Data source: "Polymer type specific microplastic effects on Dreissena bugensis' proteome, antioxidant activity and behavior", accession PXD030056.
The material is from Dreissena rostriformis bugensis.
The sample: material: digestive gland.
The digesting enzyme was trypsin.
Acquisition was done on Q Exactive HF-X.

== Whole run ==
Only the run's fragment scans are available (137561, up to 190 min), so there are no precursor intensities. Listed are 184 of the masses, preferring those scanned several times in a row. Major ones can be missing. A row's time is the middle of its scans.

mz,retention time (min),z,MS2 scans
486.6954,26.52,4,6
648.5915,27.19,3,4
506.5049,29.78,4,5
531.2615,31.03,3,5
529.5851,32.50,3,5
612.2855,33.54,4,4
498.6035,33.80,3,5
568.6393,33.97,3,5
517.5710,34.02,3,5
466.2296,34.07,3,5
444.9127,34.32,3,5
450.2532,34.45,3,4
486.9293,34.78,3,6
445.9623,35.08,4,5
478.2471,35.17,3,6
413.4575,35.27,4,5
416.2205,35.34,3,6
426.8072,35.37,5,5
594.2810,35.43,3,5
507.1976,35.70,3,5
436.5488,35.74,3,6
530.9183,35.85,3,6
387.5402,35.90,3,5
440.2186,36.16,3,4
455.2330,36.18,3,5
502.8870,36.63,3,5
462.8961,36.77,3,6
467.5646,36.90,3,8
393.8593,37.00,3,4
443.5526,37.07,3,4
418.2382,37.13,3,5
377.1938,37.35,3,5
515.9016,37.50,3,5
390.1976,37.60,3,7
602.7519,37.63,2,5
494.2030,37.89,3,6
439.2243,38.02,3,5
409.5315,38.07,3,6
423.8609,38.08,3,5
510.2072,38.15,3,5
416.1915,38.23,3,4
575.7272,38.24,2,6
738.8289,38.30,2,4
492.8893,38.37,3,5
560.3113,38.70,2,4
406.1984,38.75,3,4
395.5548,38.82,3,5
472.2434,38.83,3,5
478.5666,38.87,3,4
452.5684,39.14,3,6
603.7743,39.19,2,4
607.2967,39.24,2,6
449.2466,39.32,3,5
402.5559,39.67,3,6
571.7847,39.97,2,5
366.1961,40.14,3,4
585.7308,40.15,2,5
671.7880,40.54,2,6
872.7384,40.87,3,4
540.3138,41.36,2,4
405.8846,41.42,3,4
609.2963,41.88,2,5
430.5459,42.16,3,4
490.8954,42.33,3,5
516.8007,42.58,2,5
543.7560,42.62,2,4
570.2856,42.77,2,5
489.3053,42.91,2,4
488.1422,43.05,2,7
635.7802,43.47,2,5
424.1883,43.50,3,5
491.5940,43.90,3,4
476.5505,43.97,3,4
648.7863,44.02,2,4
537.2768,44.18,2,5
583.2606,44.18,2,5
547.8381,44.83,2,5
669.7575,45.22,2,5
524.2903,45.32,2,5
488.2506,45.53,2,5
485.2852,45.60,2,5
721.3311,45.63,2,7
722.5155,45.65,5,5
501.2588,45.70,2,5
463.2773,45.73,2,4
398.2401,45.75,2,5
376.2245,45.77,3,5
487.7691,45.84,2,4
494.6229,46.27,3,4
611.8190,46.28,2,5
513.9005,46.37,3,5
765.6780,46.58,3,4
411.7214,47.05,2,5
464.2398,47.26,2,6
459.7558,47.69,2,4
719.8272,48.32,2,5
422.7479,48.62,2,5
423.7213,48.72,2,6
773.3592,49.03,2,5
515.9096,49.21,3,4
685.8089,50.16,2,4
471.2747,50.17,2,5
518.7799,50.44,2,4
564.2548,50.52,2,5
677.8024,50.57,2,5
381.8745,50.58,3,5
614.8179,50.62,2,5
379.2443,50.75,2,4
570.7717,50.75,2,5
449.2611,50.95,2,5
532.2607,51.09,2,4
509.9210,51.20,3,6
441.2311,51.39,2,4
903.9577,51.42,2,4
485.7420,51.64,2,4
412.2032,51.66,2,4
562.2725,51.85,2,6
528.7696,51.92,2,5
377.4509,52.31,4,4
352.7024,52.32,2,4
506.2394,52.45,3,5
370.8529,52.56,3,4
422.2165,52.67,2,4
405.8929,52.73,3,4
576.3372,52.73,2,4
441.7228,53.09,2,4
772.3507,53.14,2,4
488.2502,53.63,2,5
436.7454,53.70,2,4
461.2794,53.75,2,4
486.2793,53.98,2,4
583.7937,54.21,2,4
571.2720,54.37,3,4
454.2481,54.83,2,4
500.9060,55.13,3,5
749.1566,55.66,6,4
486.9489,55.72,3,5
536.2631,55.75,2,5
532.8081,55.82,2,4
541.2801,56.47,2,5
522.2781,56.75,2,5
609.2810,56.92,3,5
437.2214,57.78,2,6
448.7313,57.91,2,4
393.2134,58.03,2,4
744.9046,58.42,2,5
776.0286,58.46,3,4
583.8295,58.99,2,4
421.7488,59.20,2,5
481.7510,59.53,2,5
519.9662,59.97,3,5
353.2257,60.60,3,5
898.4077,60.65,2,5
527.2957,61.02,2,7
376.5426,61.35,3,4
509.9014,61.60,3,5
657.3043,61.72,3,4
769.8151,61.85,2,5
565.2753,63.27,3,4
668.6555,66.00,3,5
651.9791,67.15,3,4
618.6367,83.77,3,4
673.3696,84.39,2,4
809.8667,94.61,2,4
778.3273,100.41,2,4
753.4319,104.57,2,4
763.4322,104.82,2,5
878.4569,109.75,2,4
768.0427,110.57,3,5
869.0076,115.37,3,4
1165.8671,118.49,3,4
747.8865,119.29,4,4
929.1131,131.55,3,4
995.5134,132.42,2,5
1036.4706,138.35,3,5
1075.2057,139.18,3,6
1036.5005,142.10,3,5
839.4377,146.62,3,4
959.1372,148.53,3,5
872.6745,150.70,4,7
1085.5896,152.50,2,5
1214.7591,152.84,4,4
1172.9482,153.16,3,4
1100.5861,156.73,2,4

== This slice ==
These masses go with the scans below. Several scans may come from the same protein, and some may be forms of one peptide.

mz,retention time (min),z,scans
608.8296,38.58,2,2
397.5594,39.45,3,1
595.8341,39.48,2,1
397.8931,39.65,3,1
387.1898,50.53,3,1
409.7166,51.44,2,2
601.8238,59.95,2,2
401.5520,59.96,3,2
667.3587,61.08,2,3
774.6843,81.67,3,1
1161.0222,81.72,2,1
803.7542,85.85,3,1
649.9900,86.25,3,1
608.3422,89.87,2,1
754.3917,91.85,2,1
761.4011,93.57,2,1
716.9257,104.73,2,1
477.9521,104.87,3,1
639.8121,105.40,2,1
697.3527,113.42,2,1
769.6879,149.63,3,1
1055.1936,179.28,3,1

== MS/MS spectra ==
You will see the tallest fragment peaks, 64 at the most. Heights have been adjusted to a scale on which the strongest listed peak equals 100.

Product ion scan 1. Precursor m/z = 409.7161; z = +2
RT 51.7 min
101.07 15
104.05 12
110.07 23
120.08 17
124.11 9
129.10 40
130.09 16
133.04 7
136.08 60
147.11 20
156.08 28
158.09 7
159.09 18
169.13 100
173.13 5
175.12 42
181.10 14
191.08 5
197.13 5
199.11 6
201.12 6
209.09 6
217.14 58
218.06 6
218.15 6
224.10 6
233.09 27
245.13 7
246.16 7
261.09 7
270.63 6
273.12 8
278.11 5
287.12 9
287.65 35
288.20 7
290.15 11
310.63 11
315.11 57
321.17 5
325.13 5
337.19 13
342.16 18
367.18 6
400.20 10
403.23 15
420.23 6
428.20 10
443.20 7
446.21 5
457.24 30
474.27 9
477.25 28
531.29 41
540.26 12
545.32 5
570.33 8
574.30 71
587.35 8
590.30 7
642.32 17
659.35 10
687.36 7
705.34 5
Annotated peaks: {"147.11": "y1 +K", "420.23": "y3 +C[+57.0215]I", "477.25": "y4 +G", "574.30": "y5 +P", "287.65": "y5^2", "705.34": "y6 +M", "245.13": "b2 +LM", "129.10": "y1-H2O", "130.09": "y1-NH3", "217.14": "a2", "315.11": "int. PGC[+57.0215]", "428.20": "int. PGC[+57.0215]I", "104.05": "immonium M", "133.04": "immonium C(cam)"}
Top hit: LMPGC[+57.0215]IK
P(correct): 85%
Not ruled out: none found
Source protein: Calponin-homology (CH) domain-containing protein (DPMN_044802, A0A9D4HZ24, Dreissena polymorpha)
Looks chimeric with: KVNDLQGALDR/3 at m/z 410.23, with y1 175.12, y2 290.15, y3 403.23, b4 457.24, y5 531.29, b5 570.33

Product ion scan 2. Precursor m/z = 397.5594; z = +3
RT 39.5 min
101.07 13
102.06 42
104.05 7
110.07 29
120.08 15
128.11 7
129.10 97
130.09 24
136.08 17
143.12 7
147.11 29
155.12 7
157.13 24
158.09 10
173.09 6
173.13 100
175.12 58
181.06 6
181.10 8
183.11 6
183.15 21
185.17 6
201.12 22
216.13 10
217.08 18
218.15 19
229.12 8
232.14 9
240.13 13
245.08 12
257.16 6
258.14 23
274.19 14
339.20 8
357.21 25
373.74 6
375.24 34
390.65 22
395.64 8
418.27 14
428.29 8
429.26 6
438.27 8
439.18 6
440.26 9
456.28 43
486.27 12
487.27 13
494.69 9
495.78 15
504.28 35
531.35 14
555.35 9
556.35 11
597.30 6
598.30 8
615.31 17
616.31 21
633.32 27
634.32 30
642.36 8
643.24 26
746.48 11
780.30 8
Annotated peaks: {"147.11": "y1 +K", "218.15": "y2 +A", "418.27": "y4 +TV", "531.35": "y5 +I", "746.48": "y7 +SK", "373.74": "y7^2", "495.78": "y9^2 +DE", "201.12": "b2 +TV", "487.27": "b9^2", "129.10": "y1-H2O", "130.09": "y1-NH3", "429.26": "y8-H2O^2", "183.11": "b2-H2O", "173.13": "a2", "102.06": "immonium E"}
Top hit: TVDESKITVAK
P(correct): 99%
Not ruled out: none found
Source protein: 5'-AMP-activated protein kinase subunit beta-1 (DPMN_093875, A0A9D4L4X5, Dreissena polymorpha)
Looks chimeric with: KEVVVEETVR/3 at m/z 396.56, with y1 175.12, b2 258.14, y2 274.19, b3 357.21, y3 375.24, b4 456.28, y4 504.28, b5 555.35, y5 633.32

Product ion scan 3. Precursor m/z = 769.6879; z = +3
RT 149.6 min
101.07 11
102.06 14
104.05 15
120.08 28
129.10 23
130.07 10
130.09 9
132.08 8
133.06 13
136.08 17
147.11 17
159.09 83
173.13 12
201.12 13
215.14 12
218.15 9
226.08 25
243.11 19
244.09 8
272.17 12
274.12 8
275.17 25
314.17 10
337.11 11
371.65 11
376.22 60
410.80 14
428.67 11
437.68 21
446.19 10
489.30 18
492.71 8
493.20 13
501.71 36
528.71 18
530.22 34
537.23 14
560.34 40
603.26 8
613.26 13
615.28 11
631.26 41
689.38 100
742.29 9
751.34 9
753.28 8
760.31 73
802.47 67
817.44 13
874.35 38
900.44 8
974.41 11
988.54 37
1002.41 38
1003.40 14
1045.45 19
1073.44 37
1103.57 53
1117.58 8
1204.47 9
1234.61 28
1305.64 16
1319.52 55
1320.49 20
Annotated peaks: {"147.11": "y1 +K", "218.15": "y2 +A", "275.17": "y3 +G", "376.22": "y4 +T", "489.30": "y5 +I", "560.34": "y6 +A", "689.38": "y7 +E", "802.47": "y8 +I", "988.54": "y9 +W", "1103.57": "y10 +D", "615.28": "b5", "1319.52": "b11", "1045.45": "b18^2", "129.10": "y1-H2O", "130.09": "y1-NH3", "201.12": "y2-NH3", "215.14": "int. IT", "226.08": "int. EN-H2O", "243.11": "int. NQ", "244.09": "int. EN", "101.07": "immonium Q", "102.06": "immonium E", "104.05": "immonium M", "159.09": "immonium W"}
Top hit: RDP[+15.9949]ETENQAM[+15.9949]DWIEAITGAK
P(correct): 70%
Not ruled out: none found
Source protein: Calponin-homology (CH) domain-containing protein (DPMN_044802, A0A9D4HZ24, Dreissena polymorpha), if the peptide is right

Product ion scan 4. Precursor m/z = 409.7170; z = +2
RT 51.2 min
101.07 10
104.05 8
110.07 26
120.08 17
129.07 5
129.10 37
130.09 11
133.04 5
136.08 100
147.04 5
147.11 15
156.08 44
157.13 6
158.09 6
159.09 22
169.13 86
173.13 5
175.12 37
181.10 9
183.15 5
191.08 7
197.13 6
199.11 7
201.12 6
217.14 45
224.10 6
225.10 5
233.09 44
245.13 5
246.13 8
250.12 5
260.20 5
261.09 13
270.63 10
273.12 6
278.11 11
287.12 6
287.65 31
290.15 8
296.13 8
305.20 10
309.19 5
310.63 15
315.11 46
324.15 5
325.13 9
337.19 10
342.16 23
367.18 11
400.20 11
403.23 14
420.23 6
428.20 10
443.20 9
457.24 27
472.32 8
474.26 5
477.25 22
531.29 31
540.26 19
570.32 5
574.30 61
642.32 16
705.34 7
The same precursor as scan 1 and at about the same time. The peaks in common include that scan's b2, y1, y3, y4, y5, y5^2 and y6.
Annotated peaks: {"147.11": "y1 +K", "260.20": "y2 +I", "420.23": "y3 +C[+57.0215]", "477.25": "y4 +G", "574.30": "y5 +P", "287.65": "y5^2", "705.34": "y6 +M", "245.13": "b2 +LM", "129.10": "y1-H2O", "130.09": "y1-NH3", "217.14": "a2", "104.05": "immonium M", "133.04": "immonium C(cam)"}
Top hit: LMPGC[+57.0215]IK
P(correct): 95%
Not ruled out: none found
Source protein: Calponin-homology (CH) domain-containing protein (DPMN_044802, A0A9D4HZ24, Dreissena polymorpha)
Looks chimeric with: KVNDLQGALDR/3 at m/z 410.23, with y1 175.12, y2 290.15, b4 457.24, y4 474.26, y5 531.29, b5 570.32

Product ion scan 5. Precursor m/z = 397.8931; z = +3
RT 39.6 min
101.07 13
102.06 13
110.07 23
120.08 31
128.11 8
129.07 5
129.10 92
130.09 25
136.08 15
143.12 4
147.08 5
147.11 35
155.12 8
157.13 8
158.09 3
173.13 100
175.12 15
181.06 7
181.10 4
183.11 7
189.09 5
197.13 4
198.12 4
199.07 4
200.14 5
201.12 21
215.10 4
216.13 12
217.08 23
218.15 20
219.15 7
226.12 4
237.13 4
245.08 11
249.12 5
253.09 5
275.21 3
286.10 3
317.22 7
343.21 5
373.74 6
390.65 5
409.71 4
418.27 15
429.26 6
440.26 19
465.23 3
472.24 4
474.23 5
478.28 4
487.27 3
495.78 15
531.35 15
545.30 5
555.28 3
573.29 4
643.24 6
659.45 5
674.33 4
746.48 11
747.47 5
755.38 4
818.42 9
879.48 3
Annotated peaks: {"147.11": "y1 +K", "218.15": "y2 +A", "317.22": "y3 +V", "418.27": "y4 +T", "531.35": "y5 +I", "659.45": "y6 +K", "746.48": "y7 +S", "373.74": "y7^2", "495.78": "y9^2 +DE", "201.12": "b2 +TV", "487.27": "b9^2", "129.10": "y1-H2O", "130.09": "y1-NH3", "200.14": "y2-H2O", "429.26": "y8-H2O^2", "183.11": "b2-H2O", "173.13": "a2", "189.09": "int. ES-CO", "198.12": "int. SK-H2O", "199.07": "int. ES-H2O", "215.10": "int. VD", "216.13": "int. SK", "217.08": "int. ES", "245.08": "int. DE", "102.06": "immonium E"}
Top hit: TVDESKITVAK as its M+1 isotope
P(correct): 99%
Not ruled out: none found
Source protein: 5'-AMP-activated protein kinase subunit beta-1 (DPMN_093875, A0A9D4L4X5, Dreissena polymorpha)

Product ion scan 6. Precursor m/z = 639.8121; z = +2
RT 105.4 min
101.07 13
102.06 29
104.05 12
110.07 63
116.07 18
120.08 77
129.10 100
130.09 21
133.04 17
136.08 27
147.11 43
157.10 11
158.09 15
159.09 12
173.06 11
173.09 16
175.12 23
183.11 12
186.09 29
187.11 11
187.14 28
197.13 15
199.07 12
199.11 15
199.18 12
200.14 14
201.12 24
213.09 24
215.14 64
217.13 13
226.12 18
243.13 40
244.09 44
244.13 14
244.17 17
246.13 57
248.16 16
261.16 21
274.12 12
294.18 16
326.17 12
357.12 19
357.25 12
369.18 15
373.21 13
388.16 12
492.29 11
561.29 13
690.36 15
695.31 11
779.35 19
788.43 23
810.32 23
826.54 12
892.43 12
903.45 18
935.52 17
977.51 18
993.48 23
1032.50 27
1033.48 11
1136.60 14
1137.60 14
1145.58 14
Annotated peaks: {"147.11": "y1 +K", "261.16": "y2 +N", "779.35": "y6", "993.48": "y8 +TL", "173.06": "b2 +DG", "129.10": "y1-H2O", "130.09": "y1-NH3", "244.13": "y2-NH3", "1145.58": "y10-H2O", "369.18": "b4-H2O", "104.05": "immonium M", "133.04": "immonium C(cam)"}
Top hit: DGITLC[+57.0215]NLMNK
P(correct): 90%
Not ruled out: none found
Source protein: Calponin-homology (CH) domain-containing protein (DPMN_044802, A0A9D4HZ24, Dreissena polymorpha)
Looks chimeric with: LEATLDELEDNLEREK/3 at m/z 639.65, with b2 243.13, y4 561.29, y6 788.43, y7 903.45, y8 1032.50

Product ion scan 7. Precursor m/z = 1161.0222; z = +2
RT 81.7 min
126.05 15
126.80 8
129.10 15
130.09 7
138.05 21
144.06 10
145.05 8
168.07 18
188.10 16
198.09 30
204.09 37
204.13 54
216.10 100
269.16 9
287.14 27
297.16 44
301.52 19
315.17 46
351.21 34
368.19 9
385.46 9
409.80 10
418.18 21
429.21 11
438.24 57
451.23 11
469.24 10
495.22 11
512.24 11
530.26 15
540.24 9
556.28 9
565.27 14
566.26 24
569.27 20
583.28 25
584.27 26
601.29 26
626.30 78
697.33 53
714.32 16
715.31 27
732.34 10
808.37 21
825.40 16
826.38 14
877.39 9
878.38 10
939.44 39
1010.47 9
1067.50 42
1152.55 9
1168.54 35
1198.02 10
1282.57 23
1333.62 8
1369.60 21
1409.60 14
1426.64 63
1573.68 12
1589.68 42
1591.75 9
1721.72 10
Annotated peaks: {"204.13": "y2 +GK", "351.21": "y3 +F", "438.24": "y4 +S", "569.27": "y5 +M", "626.30": "y6 +G", "697.33": "y7 +A", "825.40": "y8 +Q", "939.44": "y9 +N", "1010.47": "y10 +A", "1067.50": "y11 +G", "1168.54": "y12 +T", "1282.57": "y13 +N", "1369.60": "y14 +S", "1426.64": "y15 +G", "1589.68": "y16 +Y", "216.10": "b2 +NT", "315.17": "b3 +V", "429.21": "b4 +N", "530.26": "b5 +T", "601.29": "b6 +A", "732.34": "b7 +M", "129.10": "y1-H2O", "130.09": "y1-NH3", "808.37": "y8-NH3", "1409.60": "y15-NH3", "198.09": "b2-H2O", "297.16": "b3-H2O", "512.24": "b5-H2O", "583.28": "b6-H2O", "584.27": "b6-NH3", "714.32": "b7-H2O", "715.31": "b7-NH3", "877.39": "b8-H2O", "878.38": "b8-NH3", "188.10": "a2", "287.14": "int. NTA", "418.18": "int. NTAM"}
Top hit: NTVNTAMYGSNTGANQAGMSFGK
P(correct): 99%
Not ruled out: none found
Source protein: Calponin-homology (CH) domain-containing protein (DPMN_044802, A0A9D4HZ24, Dreissena polymorpha)

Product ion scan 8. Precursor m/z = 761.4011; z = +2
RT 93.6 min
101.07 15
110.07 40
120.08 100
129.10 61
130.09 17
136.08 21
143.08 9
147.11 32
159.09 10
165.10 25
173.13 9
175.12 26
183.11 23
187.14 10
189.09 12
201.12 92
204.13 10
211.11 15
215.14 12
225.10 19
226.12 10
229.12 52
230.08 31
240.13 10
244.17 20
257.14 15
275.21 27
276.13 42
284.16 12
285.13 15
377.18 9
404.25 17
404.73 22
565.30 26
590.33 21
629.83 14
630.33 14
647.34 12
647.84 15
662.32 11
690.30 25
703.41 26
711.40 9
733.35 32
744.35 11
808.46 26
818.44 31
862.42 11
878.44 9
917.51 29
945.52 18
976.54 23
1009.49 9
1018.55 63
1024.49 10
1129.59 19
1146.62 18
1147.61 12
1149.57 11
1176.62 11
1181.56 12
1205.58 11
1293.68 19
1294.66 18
Annotated peaks: {"147.11": "y1 +K", "275.21": "y2 +K", "404.25": "y3 +E", "590.33": "y4 +W", "703.41": "y5 +L", "818.44": "y6 +D", "917.51": "y7 +V", "1018.55": "y8 +T", "1146.62": "y9 +Q", "1293.68": "y10 +F", "647.34": "y10^2", "229.12": "b2 +EV", "129.10": "y1-H2O", "130.09": "y1-NH3", "1129.59": "y9-NH3", "565.30": "y9-NH3^2", "211.11": "b2-H2O", "201.12": "a2", "276.13": "int. FQ", "377.18": "int. FQT", "101.07": "immonium Q", "120.08": "immonium F", "159.09": "immonium W", "647.84": "y10^2 iso1"}
Top hit: EVFQTVDLWEKK
P(correct): 99%
Not ruled out: none found
Source protein: Calponin-homology (CH) domain-containing protein (DPMN_044802, A0A9D4HZ24, Dreissena polymorpha)

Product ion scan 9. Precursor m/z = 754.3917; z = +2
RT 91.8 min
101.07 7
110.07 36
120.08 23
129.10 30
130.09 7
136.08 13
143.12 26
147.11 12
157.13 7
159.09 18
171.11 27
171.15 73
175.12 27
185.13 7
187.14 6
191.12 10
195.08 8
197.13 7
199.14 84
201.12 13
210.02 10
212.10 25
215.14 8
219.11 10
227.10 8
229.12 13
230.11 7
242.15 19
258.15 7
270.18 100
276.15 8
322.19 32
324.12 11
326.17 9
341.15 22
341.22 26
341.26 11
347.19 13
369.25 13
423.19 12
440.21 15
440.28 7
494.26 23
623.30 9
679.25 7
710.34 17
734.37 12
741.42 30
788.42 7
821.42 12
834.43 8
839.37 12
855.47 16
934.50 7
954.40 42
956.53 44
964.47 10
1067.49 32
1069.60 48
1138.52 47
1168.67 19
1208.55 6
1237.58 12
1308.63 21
Annotated peaks: no assignments
Top hit: unidentified

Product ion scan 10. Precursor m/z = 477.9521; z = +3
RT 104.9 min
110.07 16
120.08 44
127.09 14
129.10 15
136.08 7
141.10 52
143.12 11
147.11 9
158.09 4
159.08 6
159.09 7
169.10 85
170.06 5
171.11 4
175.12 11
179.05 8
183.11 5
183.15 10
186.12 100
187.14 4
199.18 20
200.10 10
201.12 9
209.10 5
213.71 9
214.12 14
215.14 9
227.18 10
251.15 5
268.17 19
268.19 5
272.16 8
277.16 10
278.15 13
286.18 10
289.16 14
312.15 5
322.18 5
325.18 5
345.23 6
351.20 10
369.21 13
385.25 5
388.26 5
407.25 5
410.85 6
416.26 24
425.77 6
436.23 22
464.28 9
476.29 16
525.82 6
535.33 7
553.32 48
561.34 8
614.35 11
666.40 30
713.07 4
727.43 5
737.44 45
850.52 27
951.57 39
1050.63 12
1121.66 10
Annotated peaks: {"175.12": "y1 +R", "345.23": "y3 +LG", "416.26": "y4 +A", "553.32": "y5 +H", "277.16": "y5^2", "666.40": "y6 +I", "737.44": "y7 +A", "850.52": "y8 +L", "425.77": "y8^2", "951.57": "y9 +T", "476.29": "y9^2", "1050.63": "y10 +V", "525.82": "y10^2", "561.34": "y11^2 +A", "214.12": "b2 +NV", "158.09": "y1-NH3", "186.12": "a2", "141.10": "int. PA-CO", "143.12": "int. AV-CO", "169.10": "int. PA", "171.11": "int. AV", "183.11": "int. VT-H2O", "187.14": "int. TL-CO", "201.12": "int. VT", "209.10": "int. HA", "215.14": "int. TL", "251.15": "int. IH", "268.17": "int. VPA", "272.16": "int. AVT", "286.18": "int. TLA", "322.18": "int. AIH", "369.21": "int. PAVT", "385.25": "int. AVTL", "110.07": "immonium H"}
Top hit: NVPAVTLAIHALGR
P(correct): 99%
Not ruled out: none found
Source protein: Calponin-homology (CH) domain-containing protein (DPMN_044802, A0A9D4HZ24, Dreissena polymorpha)

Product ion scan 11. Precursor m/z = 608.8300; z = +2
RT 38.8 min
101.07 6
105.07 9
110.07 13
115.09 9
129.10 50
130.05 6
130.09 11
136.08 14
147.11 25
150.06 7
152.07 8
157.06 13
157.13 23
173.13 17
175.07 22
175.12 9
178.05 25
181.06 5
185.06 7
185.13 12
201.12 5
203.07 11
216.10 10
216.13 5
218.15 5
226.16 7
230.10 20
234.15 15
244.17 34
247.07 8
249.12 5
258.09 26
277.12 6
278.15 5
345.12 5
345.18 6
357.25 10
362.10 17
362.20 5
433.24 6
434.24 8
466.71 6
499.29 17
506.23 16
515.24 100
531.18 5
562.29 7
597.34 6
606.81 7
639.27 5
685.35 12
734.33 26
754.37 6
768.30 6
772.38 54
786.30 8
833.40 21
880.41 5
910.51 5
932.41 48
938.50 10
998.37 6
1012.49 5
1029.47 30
Annotated peaks: no assignments
Top hit: none found

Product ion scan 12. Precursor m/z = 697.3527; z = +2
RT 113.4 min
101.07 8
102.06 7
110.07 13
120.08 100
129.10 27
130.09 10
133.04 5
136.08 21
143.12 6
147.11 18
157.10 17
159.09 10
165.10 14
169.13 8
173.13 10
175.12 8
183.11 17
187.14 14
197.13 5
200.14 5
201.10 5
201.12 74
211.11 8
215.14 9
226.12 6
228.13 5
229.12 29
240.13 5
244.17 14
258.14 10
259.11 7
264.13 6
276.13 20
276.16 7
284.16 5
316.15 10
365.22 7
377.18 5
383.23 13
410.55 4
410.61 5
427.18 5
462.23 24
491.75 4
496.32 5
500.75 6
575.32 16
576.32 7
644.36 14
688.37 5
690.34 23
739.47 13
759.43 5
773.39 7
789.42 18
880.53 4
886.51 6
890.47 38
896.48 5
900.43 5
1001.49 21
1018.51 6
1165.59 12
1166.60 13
Compared with scan 8, this peptide measures about 128.10 Da lighter. Shared peaks include scan 8's b2 and y1. Moved by the same mass: that scan's y3 to 276.16 (y2 here), y4 to 462.23 (y3 here), y5 to 575.32 (y4 here), y6 to 690.34 (y5 here), y7 to 789.42 (y6 here).
Annotated peaks: {"147.11": "y1 +K", "276.16": "y2 +E", "462.23": "y3 +W", "575.32": "y4 +L", "690.34": "y5 +D", "789.42": "y6 +V", "890.47": "y7 +T", "1018.51": "y8 +Q", "1165.59": "y9 +F", "229.12": "b2 +EV", "129.10": "y1-H2O", "130.09": "y1-NH3", "258.14": "y2-H2O", "1001.49": "y8-NH3", "500.75": "y8-H2O^2", "211.11": "b2-H2O", "102.06": "a1", "201.12": "a2", "316.15": "int. TVD", "377.18": "int. FQT", "101.07": "immonium Q", "120.08": "immonium F", "159.09": "immonium W", "1166.60": "y9 iso1"}
Top hit: EVFQTVDLWEK
P(correct): 99%
Not ruled out: none found
Source protein: Calponin-homology (CH) domain-containing protein (DPMN_044802, A0A9D4HZ24, Dreissena polymorpha)

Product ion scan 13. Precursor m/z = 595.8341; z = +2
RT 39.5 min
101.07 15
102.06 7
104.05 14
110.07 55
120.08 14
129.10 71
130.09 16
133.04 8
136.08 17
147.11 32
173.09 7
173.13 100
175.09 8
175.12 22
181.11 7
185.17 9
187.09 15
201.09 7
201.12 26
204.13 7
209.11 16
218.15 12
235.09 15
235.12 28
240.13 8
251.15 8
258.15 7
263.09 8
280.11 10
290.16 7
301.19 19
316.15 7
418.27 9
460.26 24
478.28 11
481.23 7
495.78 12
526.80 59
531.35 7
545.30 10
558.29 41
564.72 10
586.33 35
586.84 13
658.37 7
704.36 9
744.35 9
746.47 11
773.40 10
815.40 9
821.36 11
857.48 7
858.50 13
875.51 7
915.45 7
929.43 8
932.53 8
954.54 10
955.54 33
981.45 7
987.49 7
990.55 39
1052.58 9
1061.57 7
The same neutral mass as scan 2, in a different charge state and at about the same time. The peaks in common include scan 2's b2, y1, y2, y4, y5, y7 and y9^2.
Annotated peaks: {"147.11": "y1 +K", "218.15": "y2 +A", "418.27": "y4 +TV", "531.35": "y5 +I", "746.47": "y7 +SK", "875.51": "y8 +E", "990.55": "y9 +D", "495.78": "y9^2", "201.12": "b2 +TV", "316.15": "b3 +D", "773.40": "b7", "129.10": "y1-H2O", "130.09": "y1-NH3", "858.50": "y8-NH3", "173.13": "a2", "586.84": "parent-H2O^2", "102.06": "immonium E"}
Top hit: TVDESKITVAK
P(correct): 99%
Not ruled out: none found
Source protein: 5'-AMP-activated protein kinase subunit beta-1 (DPMN_093875, A0A9D4L4X5, Dreissena polymorpha)

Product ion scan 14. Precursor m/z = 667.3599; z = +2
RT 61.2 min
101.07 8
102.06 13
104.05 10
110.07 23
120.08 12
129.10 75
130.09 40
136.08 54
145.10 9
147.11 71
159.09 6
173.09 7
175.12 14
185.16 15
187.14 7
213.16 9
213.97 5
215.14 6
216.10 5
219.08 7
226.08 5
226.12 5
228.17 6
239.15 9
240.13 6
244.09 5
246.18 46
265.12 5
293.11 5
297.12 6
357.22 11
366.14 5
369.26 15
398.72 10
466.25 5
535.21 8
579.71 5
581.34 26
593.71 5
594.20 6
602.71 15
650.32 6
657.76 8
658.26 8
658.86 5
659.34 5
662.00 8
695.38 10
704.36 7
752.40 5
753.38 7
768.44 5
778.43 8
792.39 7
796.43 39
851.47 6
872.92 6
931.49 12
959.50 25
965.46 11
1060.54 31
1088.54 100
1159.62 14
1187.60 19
Annotated peaks: no assignments
Top hit: unassigned

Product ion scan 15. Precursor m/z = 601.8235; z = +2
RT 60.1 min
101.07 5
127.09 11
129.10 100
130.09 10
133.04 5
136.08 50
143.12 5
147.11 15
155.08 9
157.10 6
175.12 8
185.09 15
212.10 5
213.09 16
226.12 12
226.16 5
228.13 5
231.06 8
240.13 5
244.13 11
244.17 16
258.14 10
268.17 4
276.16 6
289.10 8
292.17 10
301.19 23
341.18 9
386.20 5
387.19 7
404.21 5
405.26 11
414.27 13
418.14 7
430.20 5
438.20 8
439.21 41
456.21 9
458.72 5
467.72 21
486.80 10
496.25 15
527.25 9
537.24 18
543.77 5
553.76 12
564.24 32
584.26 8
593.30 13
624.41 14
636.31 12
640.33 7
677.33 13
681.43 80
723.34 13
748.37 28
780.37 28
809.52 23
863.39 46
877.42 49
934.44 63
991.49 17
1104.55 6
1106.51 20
Annotated peaks: {"147.11": "y1 +K", "244.17": "y2 +P", "301.19": "y3 +G", "414.27": "y4 +L", "624.41": "y6 +PI", "681.43": "y7 +G", "809.52": "y8 +K", "405.26": "y8^2", "486.80": "y9^2 +Y", "231.06": "b2 +DD", "129.10": "y1-H2O", "130.09": "y1-NH3", "226.16": "y2-H2O", "268.17": "int. GPI", "136.08": "immonium Y"}
Top hit: DDYKGPILGPK
P(correct): 99%
Not ruled out: none found
Source protein: Calponin-homology (CH) domain-containing protein (DPMN_044802, A0A9D4HZ24, Dreissena polymorpha)
Looks chimeric with: VGIGPGSVC[+57.0215]TTR/2 at m/z 602.31, with b2 157.10, y1 175.12, y4 537.24, y5 636.31, y6 723.34, y7 780.37, y8 877.42, y9 934.44, y11 1104.55

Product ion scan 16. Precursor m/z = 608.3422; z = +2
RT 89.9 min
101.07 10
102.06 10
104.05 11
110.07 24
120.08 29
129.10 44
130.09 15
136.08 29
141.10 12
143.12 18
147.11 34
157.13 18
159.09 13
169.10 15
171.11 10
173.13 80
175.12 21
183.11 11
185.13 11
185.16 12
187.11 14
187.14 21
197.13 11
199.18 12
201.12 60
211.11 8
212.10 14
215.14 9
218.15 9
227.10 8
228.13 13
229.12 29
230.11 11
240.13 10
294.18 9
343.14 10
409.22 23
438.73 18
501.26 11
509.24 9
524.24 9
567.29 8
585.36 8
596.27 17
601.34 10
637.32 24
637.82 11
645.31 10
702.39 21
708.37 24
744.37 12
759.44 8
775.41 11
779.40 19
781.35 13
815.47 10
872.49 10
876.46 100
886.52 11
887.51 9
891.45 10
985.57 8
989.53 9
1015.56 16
Annotated peaks: {"147.11": "y1 +K", "294.18": "y2 +F", "601.34": "y5 +GHL", "702.39": "y6 +T", "815.47": "y7 +L", "886.52": "y8 +A", "1015.56": "y9 +E", "201.12": "b2 +SI", "129.10": "y1-H2O", "130.09": "y1-NH3", "183.11": "b2-H2O", "173.13": "a2", "409.22": "int. LTGH", "102.06": "immonium E", "110.07": "immonium H", "120.08": "immonium F"}
Top hit: SIEALTGHLFK
P(correct): 95%
Not ruled out: none found
Source protein: Uncharacterized protein (DPMN_057508, A0A9D4C039, Dreissena polymorpha)

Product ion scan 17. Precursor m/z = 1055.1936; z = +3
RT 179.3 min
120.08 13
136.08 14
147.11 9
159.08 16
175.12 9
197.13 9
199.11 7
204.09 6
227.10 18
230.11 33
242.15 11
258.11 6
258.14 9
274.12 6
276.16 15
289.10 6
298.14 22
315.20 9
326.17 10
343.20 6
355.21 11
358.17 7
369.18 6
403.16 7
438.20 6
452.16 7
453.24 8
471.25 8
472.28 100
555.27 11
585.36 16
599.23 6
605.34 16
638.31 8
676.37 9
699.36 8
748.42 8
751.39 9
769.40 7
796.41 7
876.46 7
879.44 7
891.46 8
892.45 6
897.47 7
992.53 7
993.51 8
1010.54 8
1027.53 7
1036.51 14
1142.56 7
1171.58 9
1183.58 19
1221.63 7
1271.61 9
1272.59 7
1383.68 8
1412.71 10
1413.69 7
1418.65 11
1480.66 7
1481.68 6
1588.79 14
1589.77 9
Annotated peaks: {"147.11": "y1 +K", "276.16": "y2 +E", "472.28": "y4 +PV", "585.36": "y5 +L", "748.42": "y6 +Y", "1036.51": "y8 +C[+57.0215]Q", "1183.58": "y9 +F", "1383.68": "y11 +SL", "242.15": "b3 +AGI", "796.41": "b8", "897.47": "b9 +T", "1010.54": "b10 +I", "1412.71": "b13 +C[+57.0215]LE", "258.14": "y2-H2O", "879.44": "b9-H2O", "992.53": "b10-H2O", "993.51": "b10-NH3", "159.08": "int. AS", "197.13": "int. PV", "199.11": "int. EP-CO", "227.10": "int. EP", "230.11": "int. AAS", "258.11": "int. E[+14.0157]N", "274.12": "int. IC[+57.0215]", "289.10": "int. C[+57.0215]Q", "298.14": "int. PEA", "326.17": "int. PVE", "343.20": "int. AASL", "369.18": "int. PEAA", "403.16": "int. C[+57.0215]LE", "452.16": "int. C[+57.0215]QY", "555.27": "int. PSE[+14.0157]NL", "120.08": "immonium F", "136.08": "immonium Y"}
Top hit: AGIPSE[+14.0157]NLTIC[+57.0215]LEPEAASLFC[+57.0215]QYLPVEK
P(correct): 30%
Not ruled out: none found
Source protein: Uncharacterized protein (DPMN_057508, A0A9D4C039, Dreissena polymorpha), if the peptide is right

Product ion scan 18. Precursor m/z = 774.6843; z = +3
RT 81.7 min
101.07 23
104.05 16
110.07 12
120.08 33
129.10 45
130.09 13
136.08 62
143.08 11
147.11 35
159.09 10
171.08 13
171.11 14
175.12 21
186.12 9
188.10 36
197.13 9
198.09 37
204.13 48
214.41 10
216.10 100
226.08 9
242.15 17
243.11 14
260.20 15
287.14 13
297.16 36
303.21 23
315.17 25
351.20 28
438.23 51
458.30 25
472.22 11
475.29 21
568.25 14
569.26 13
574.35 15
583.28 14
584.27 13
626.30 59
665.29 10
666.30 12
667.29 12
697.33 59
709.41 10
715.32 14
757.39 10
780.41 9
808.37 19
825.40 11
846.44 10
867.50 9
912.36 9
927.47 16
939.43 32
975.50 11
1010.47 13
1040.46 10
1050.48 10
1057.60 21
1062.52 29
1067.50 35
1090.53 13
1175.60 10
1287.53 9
Annotated peaks: {"147.11": "y1 +K", "204.13": "y2 +G", "351.20": "y3 +F", "438.23": "y4 +S", "626.30": "y6 +GM", "697.33": "y7 +A", "825.40": "y8 +Q", "939.43": "y9 +N", "1010.47": "y10 +A", "1067.50": "y11 +G", "216.10": "b2 +NT", "315.17": "b3 +V", "129.10": "y1-H2O", "130.09": "y1-NH3", "186.12": "y2-H2O", "808.37": "y8-NH3", "198.09": "b2-H2O", "297.16": "b3-H2O", "583.28": "b6-H2O", "584.27": "b6-NH3", "188.10": "a2", "243.11": "int. NQ", "287.14": "int. NTA", "101.07": "immonium Q", "104.05": "immonium M", "120.08": "immonium F", "136.08": "immonium Y"}
Top hit: NTVNTAMYGSNTGANQAGMSFGK as its M+1 isotope
P(correct): 98%
Not ruled out: none found
Source protein: Calponin-homology (CH) domain-containing protein (DPMN_044802, A0A9D4HZ24, Dreissena polymorpha)

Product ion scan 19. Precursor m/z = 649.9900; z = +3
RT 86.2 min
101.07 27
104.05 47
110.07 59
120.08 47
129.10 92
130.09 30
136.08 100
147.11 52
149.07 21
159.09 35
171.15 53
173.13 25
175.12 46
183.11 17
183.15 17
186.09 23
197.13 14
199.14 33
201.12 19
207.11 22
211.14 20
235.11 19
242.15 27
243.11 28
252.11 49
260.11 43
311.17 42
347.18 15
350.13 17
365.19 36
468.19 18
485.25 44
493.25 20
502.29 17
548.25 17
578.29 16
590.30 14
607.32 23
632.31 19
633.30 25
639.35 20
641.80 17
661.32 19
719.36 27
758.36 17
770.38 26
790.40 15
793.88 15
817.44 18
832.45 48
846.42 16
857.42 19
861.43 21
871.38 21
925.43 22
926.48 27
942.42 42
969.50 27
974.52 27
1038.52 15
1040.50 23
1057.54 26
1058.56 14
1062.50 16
Annotated peaks: {"175.12": "y1 +R", "502.29": "y4 +VID", "639.35": "y5 +H", "770.38": "y6 +M", "926.48": "y8 +GV", "1040.50": "y9 +N", "758.36": "y14^2", "793.88": "y15^2 +A", "199.14": "b2 +VV", "311.17": "y5-H2O^2", "171.15": "a2", "350.13": "int. YAD", "104.05": "immonium M", "110.07": "immonium H", "136.08": "immonium Y"}
Top hit: VVYADASTTNGVMHVIDR
P(correct): 90%
Not ruled out: none found
Source protein: FAS1 domain-containing protein (DPMN_120420, A0A9D4GN94, Dreissena polymorpha)

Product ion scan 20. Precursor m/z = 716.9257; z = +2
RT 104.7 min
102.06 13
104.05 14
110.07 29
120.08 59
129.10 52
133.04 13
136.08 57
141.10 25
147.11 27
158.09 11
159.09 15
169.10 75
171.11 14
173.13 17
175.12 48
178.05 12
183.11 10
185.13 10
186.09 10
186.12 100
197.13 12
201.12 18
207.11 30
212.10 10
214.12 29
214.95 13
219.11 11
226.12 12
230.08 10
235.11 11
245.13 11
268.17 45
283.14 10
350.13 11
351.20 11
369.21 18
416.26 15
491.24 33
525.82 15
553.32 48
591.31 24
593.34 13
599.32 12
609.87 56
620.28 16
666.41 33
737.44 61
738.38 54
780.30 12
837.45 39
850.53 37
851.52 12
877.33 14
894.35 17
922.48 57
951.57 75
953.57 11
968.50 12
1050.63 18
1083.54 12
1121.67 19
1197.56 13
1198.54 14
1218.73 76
Annotated peaks: {"175.12": "y1 +R", "416.26": "y4 +ALG", "553.32": "y5 +H", "666.41": "y6 +I", "737.44": "y7 +A", "850.53": "y8 +L", "951.57": "y9 +T", "1050.63": "y10 +V", "525.82": "y10^2", "1121.67": "y11 +A", "1218.73": "y12 +P", "609.87": "y12^2", "214.12": "b2 +NV", "158.09": "y1-NH3", "186.12": "a2", "268.17": "int. VPA", "369.21": "int. PAVT", "110.07": "immonium H"}
Top hit: NVPAVTLAIHALGR as its M+1 isotope
P(correct): 99%
Not ruled out: none found
Source protein: Calponin-homology (CH) domain-containing protein (DPMN_044802, A0A9D4HZ24, Dreissena polymorpha)

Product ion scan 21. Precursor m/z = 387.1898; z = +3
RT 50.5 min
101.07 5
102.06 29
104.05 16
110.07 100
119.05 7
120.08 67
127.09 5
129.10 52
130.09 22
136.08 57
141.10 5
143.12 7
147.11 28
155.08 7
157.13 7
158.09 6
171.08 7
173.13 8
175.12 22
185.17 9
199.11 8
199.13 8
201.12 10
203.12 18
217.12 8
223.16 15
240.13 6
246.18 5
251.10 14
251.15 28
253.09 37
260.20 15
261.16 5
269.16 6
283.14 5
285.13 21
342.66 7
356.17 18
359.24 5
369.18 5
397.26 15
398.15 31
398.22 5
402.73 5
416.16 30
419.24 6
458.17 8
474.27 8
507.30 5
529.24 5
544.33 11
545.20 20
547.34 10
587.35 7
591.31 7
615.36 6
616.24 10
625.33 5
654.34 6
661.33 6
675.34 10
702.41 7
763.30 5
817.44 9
Annotated peaks: {"147.11": "y1 +K", "260.20": "y2 +L", "397.26": "y3 +H", "199.13": "y3^2", "544.33": "y4 +F", "615.36": "y5 +A", "253.09": "b2 +HD", "416.16": "b3 +Y", "545.20": "b4 +E", "616.24": "b5 +A", "763.30": "b6 +F", "129.10": "y1-H2O", "130.09": "y1-NH3", "398.15": "b3-H2O", "223.16": "int. HL-CO", "251.15": "int. HL", "285.13": "int. FH", "356.17": "int. AFH", "398.22": "int. FHL", "102.06": "immonium E", "110.07": "immonium H", "120.08": "immonium F", "136.08": "immonium Y"}
Top hit: HDYEAFHLK
P(correct): 99%
Not ruled out: none found
Source protein: EF-hand domain-containing protein (DPMN_147825, A0A9D4FAM5, Dreissena polymorpha)

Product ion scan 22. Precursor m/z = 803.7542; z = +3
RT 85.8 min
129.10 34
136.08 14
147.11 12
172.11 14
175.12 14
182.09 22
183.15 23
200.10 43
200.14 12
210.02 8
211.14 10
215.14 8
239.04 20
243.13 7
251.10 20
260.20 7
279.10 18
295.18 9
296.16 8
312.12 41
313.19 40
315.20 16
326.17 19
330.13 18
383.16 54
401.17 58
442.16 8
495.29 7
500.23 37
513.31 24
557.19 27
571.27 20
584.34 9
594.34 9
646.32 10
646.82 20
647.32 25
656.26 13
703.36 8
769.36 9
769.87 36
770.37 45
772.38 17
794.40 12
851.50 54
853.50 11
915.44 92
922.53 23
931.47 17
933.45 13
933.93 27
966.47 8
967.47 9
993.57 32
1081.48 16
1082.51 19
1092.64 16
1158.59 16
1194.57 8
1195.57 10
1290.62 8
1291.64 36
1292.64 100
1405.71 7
Annotated peaks: no assignments
Top hit: not identified

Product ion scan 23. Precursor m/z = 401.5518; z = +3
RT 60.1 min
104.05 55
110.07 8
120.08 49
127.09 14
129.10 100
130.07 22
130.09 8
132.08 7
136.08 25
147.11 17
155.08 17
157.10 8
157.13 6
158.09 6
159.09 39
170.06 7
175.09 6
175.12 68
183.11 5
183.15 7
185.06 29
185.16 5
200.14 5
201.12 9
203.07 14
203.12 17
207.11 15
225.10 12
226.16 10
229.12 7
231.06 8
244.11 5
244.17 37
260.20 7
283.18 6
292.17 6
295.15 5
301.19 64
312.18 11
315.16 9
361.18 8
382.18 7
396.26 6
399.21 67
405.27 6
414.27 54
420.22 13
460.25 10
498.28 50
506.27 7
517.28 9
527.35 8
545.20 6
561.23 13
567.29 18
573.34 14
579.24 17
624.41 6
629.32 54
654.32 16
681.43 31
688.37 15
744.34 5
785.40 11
Same neutral mass as scan 15, at another charge and at about the same time. Recurring here: scan 15's b2, y1, y2, y3, y4, y6, y7 and y8^2.
Annotated peaks: {"147.11": "y1 +K", "244.17": "y2 +P", "301.19": "y3 +G", "414.27": "y4 +L", "527.35": "y5 +I", "624.41": "y6 +P", "681.43": "y7 +G", "405.27": "y8^2 +K", "231.06": "b2 +DD", "579.24": "b5 +YKG", "129.10": "y1-H2O", "130.09": "y1-NH3", "226.16": "y2-H2O", "283.18": "y3-H2O", "396.26": "y4-H2O", "561.23": "b5-H2O", "203.07": "a2", "136.08": "immonium Y"}
Top hit: DDYKGPILGPK
P(correct): 99%
Not ruled out: none found
Source protein: Calponin-homology (CH) domain-containing protein (DPMN_044802, A0A9D4HZ24, Dreissena polymorpha)

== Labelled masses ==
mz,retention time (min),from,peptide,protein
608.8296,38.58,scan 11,not assigned,-
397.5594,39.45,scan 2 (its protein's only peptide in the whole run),TVDESKITVAK,5'-AMP-activated protein kinase subunit beta-1 (A0A9D4L4X5) (rests on one peptide)
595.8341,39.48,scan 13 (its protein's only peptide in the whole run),TVDESKITVAK,5'-AMP-activated protein kinase subunit beta-1 (A0A9D4L4X5) (rests on one peptide)
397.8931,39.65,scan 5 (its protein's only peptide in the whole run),TVDESKITVAK as its M+1 isotope,5'-AMP-activated protein kinase subunit beta-1 (A0A9D4L4X5) (rests on one peptide)
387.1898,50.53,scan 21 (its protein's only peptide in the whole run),HDYEAFHLK,EF-hand domain-containing protein (A0A9D4FAM5) (rests on one peptide)
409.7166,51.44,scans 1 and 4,LMPGC[+57.0215]IK,Calponin-homology (CH) domain-containing protein (A0A9D4HZ24)
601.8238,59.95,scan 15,DDYKGPILGPK,Calponin-homology (CH) domain-containing protein (A0A9D4HZ24)
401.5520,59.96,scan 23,DDYKGPILGPK,Calponin-homology (CH) domain-containing protein (A0A9D4HZ24)
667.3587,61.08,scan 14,not assigned,-
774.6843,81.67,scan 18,NTVNTAMYGSNTGANQAGMSFGK as its M+1 isotope,Calponin-homology (CH) domain-containing protein (A0A9D4HZ24)
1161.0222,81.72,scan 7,NTVNTAMYGSNTGANQAGMSFGK,Calponin-homology (CH) domain-containing protein (A0A9D4HZ24)
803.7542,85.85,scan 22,not assigned,-
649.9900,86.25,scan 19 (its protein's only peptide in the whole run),VVYADASTTNGVMHVIDR,FAS1 domain-containing protein (A0A9D4GN94) (rests on one peptide)
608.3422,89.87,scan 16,SIEALTGHLFK,Uncharacterized protein (A0A9D4C039)
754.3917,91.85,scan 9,not assigned,-
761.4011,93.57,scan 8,EVFQTVDLWEKK,Calponin-homology (CH) domain-containing protein (A0A9D4HZ24)
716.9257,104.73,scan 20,NVPAVTLAIHALGR as its M+1 isotope,Calponin-homology (CH) domain-containing protein (A0A9D4HZ24)
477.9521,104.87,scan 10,NVPAVTLAIHALGR,Calponin-homology (CH) domain-containing protein (A0A9D4HZ24)
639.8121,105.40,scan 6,DGITLC[+57.0215]NLMNK,Calponin-homology (CH) domain-containing protein (A0A9D4HZ24)
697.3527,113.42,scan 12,EVFQTVDLWEK,Calponin-homology (CH) domain-containing protein (A0A9D4HZ24)
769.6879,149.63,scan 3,RDP[+15.9949]ETENQAM[+15.9949]DWIEAITGAK (uncertain),"Calponin-homology (CH) domain-containing protein (A0A9D4HZ24), if the peptide is right"
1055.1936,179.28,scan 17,AGIPSE[+14.0157]NLTIC[+57.0215]LEPEAASLFC[+57.0215]QYLPVEK (only a guess),"Uncharacterized protein (A0A9D4C039), if the peptide is right"

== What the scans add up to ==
- Scans 1, 4, 6, 7, 8, 10, 12, 15, 18, 20 and 23: 7 peptides of Calponin-homology (CH) domain-containing protein (DPMN_044802, A0A9D4HZ24, Dreissena polymorpha). These scans cover residues 40-57, 88-113, 119-129 and 148-170 of its 174 residues. Scan 3 may belong here too.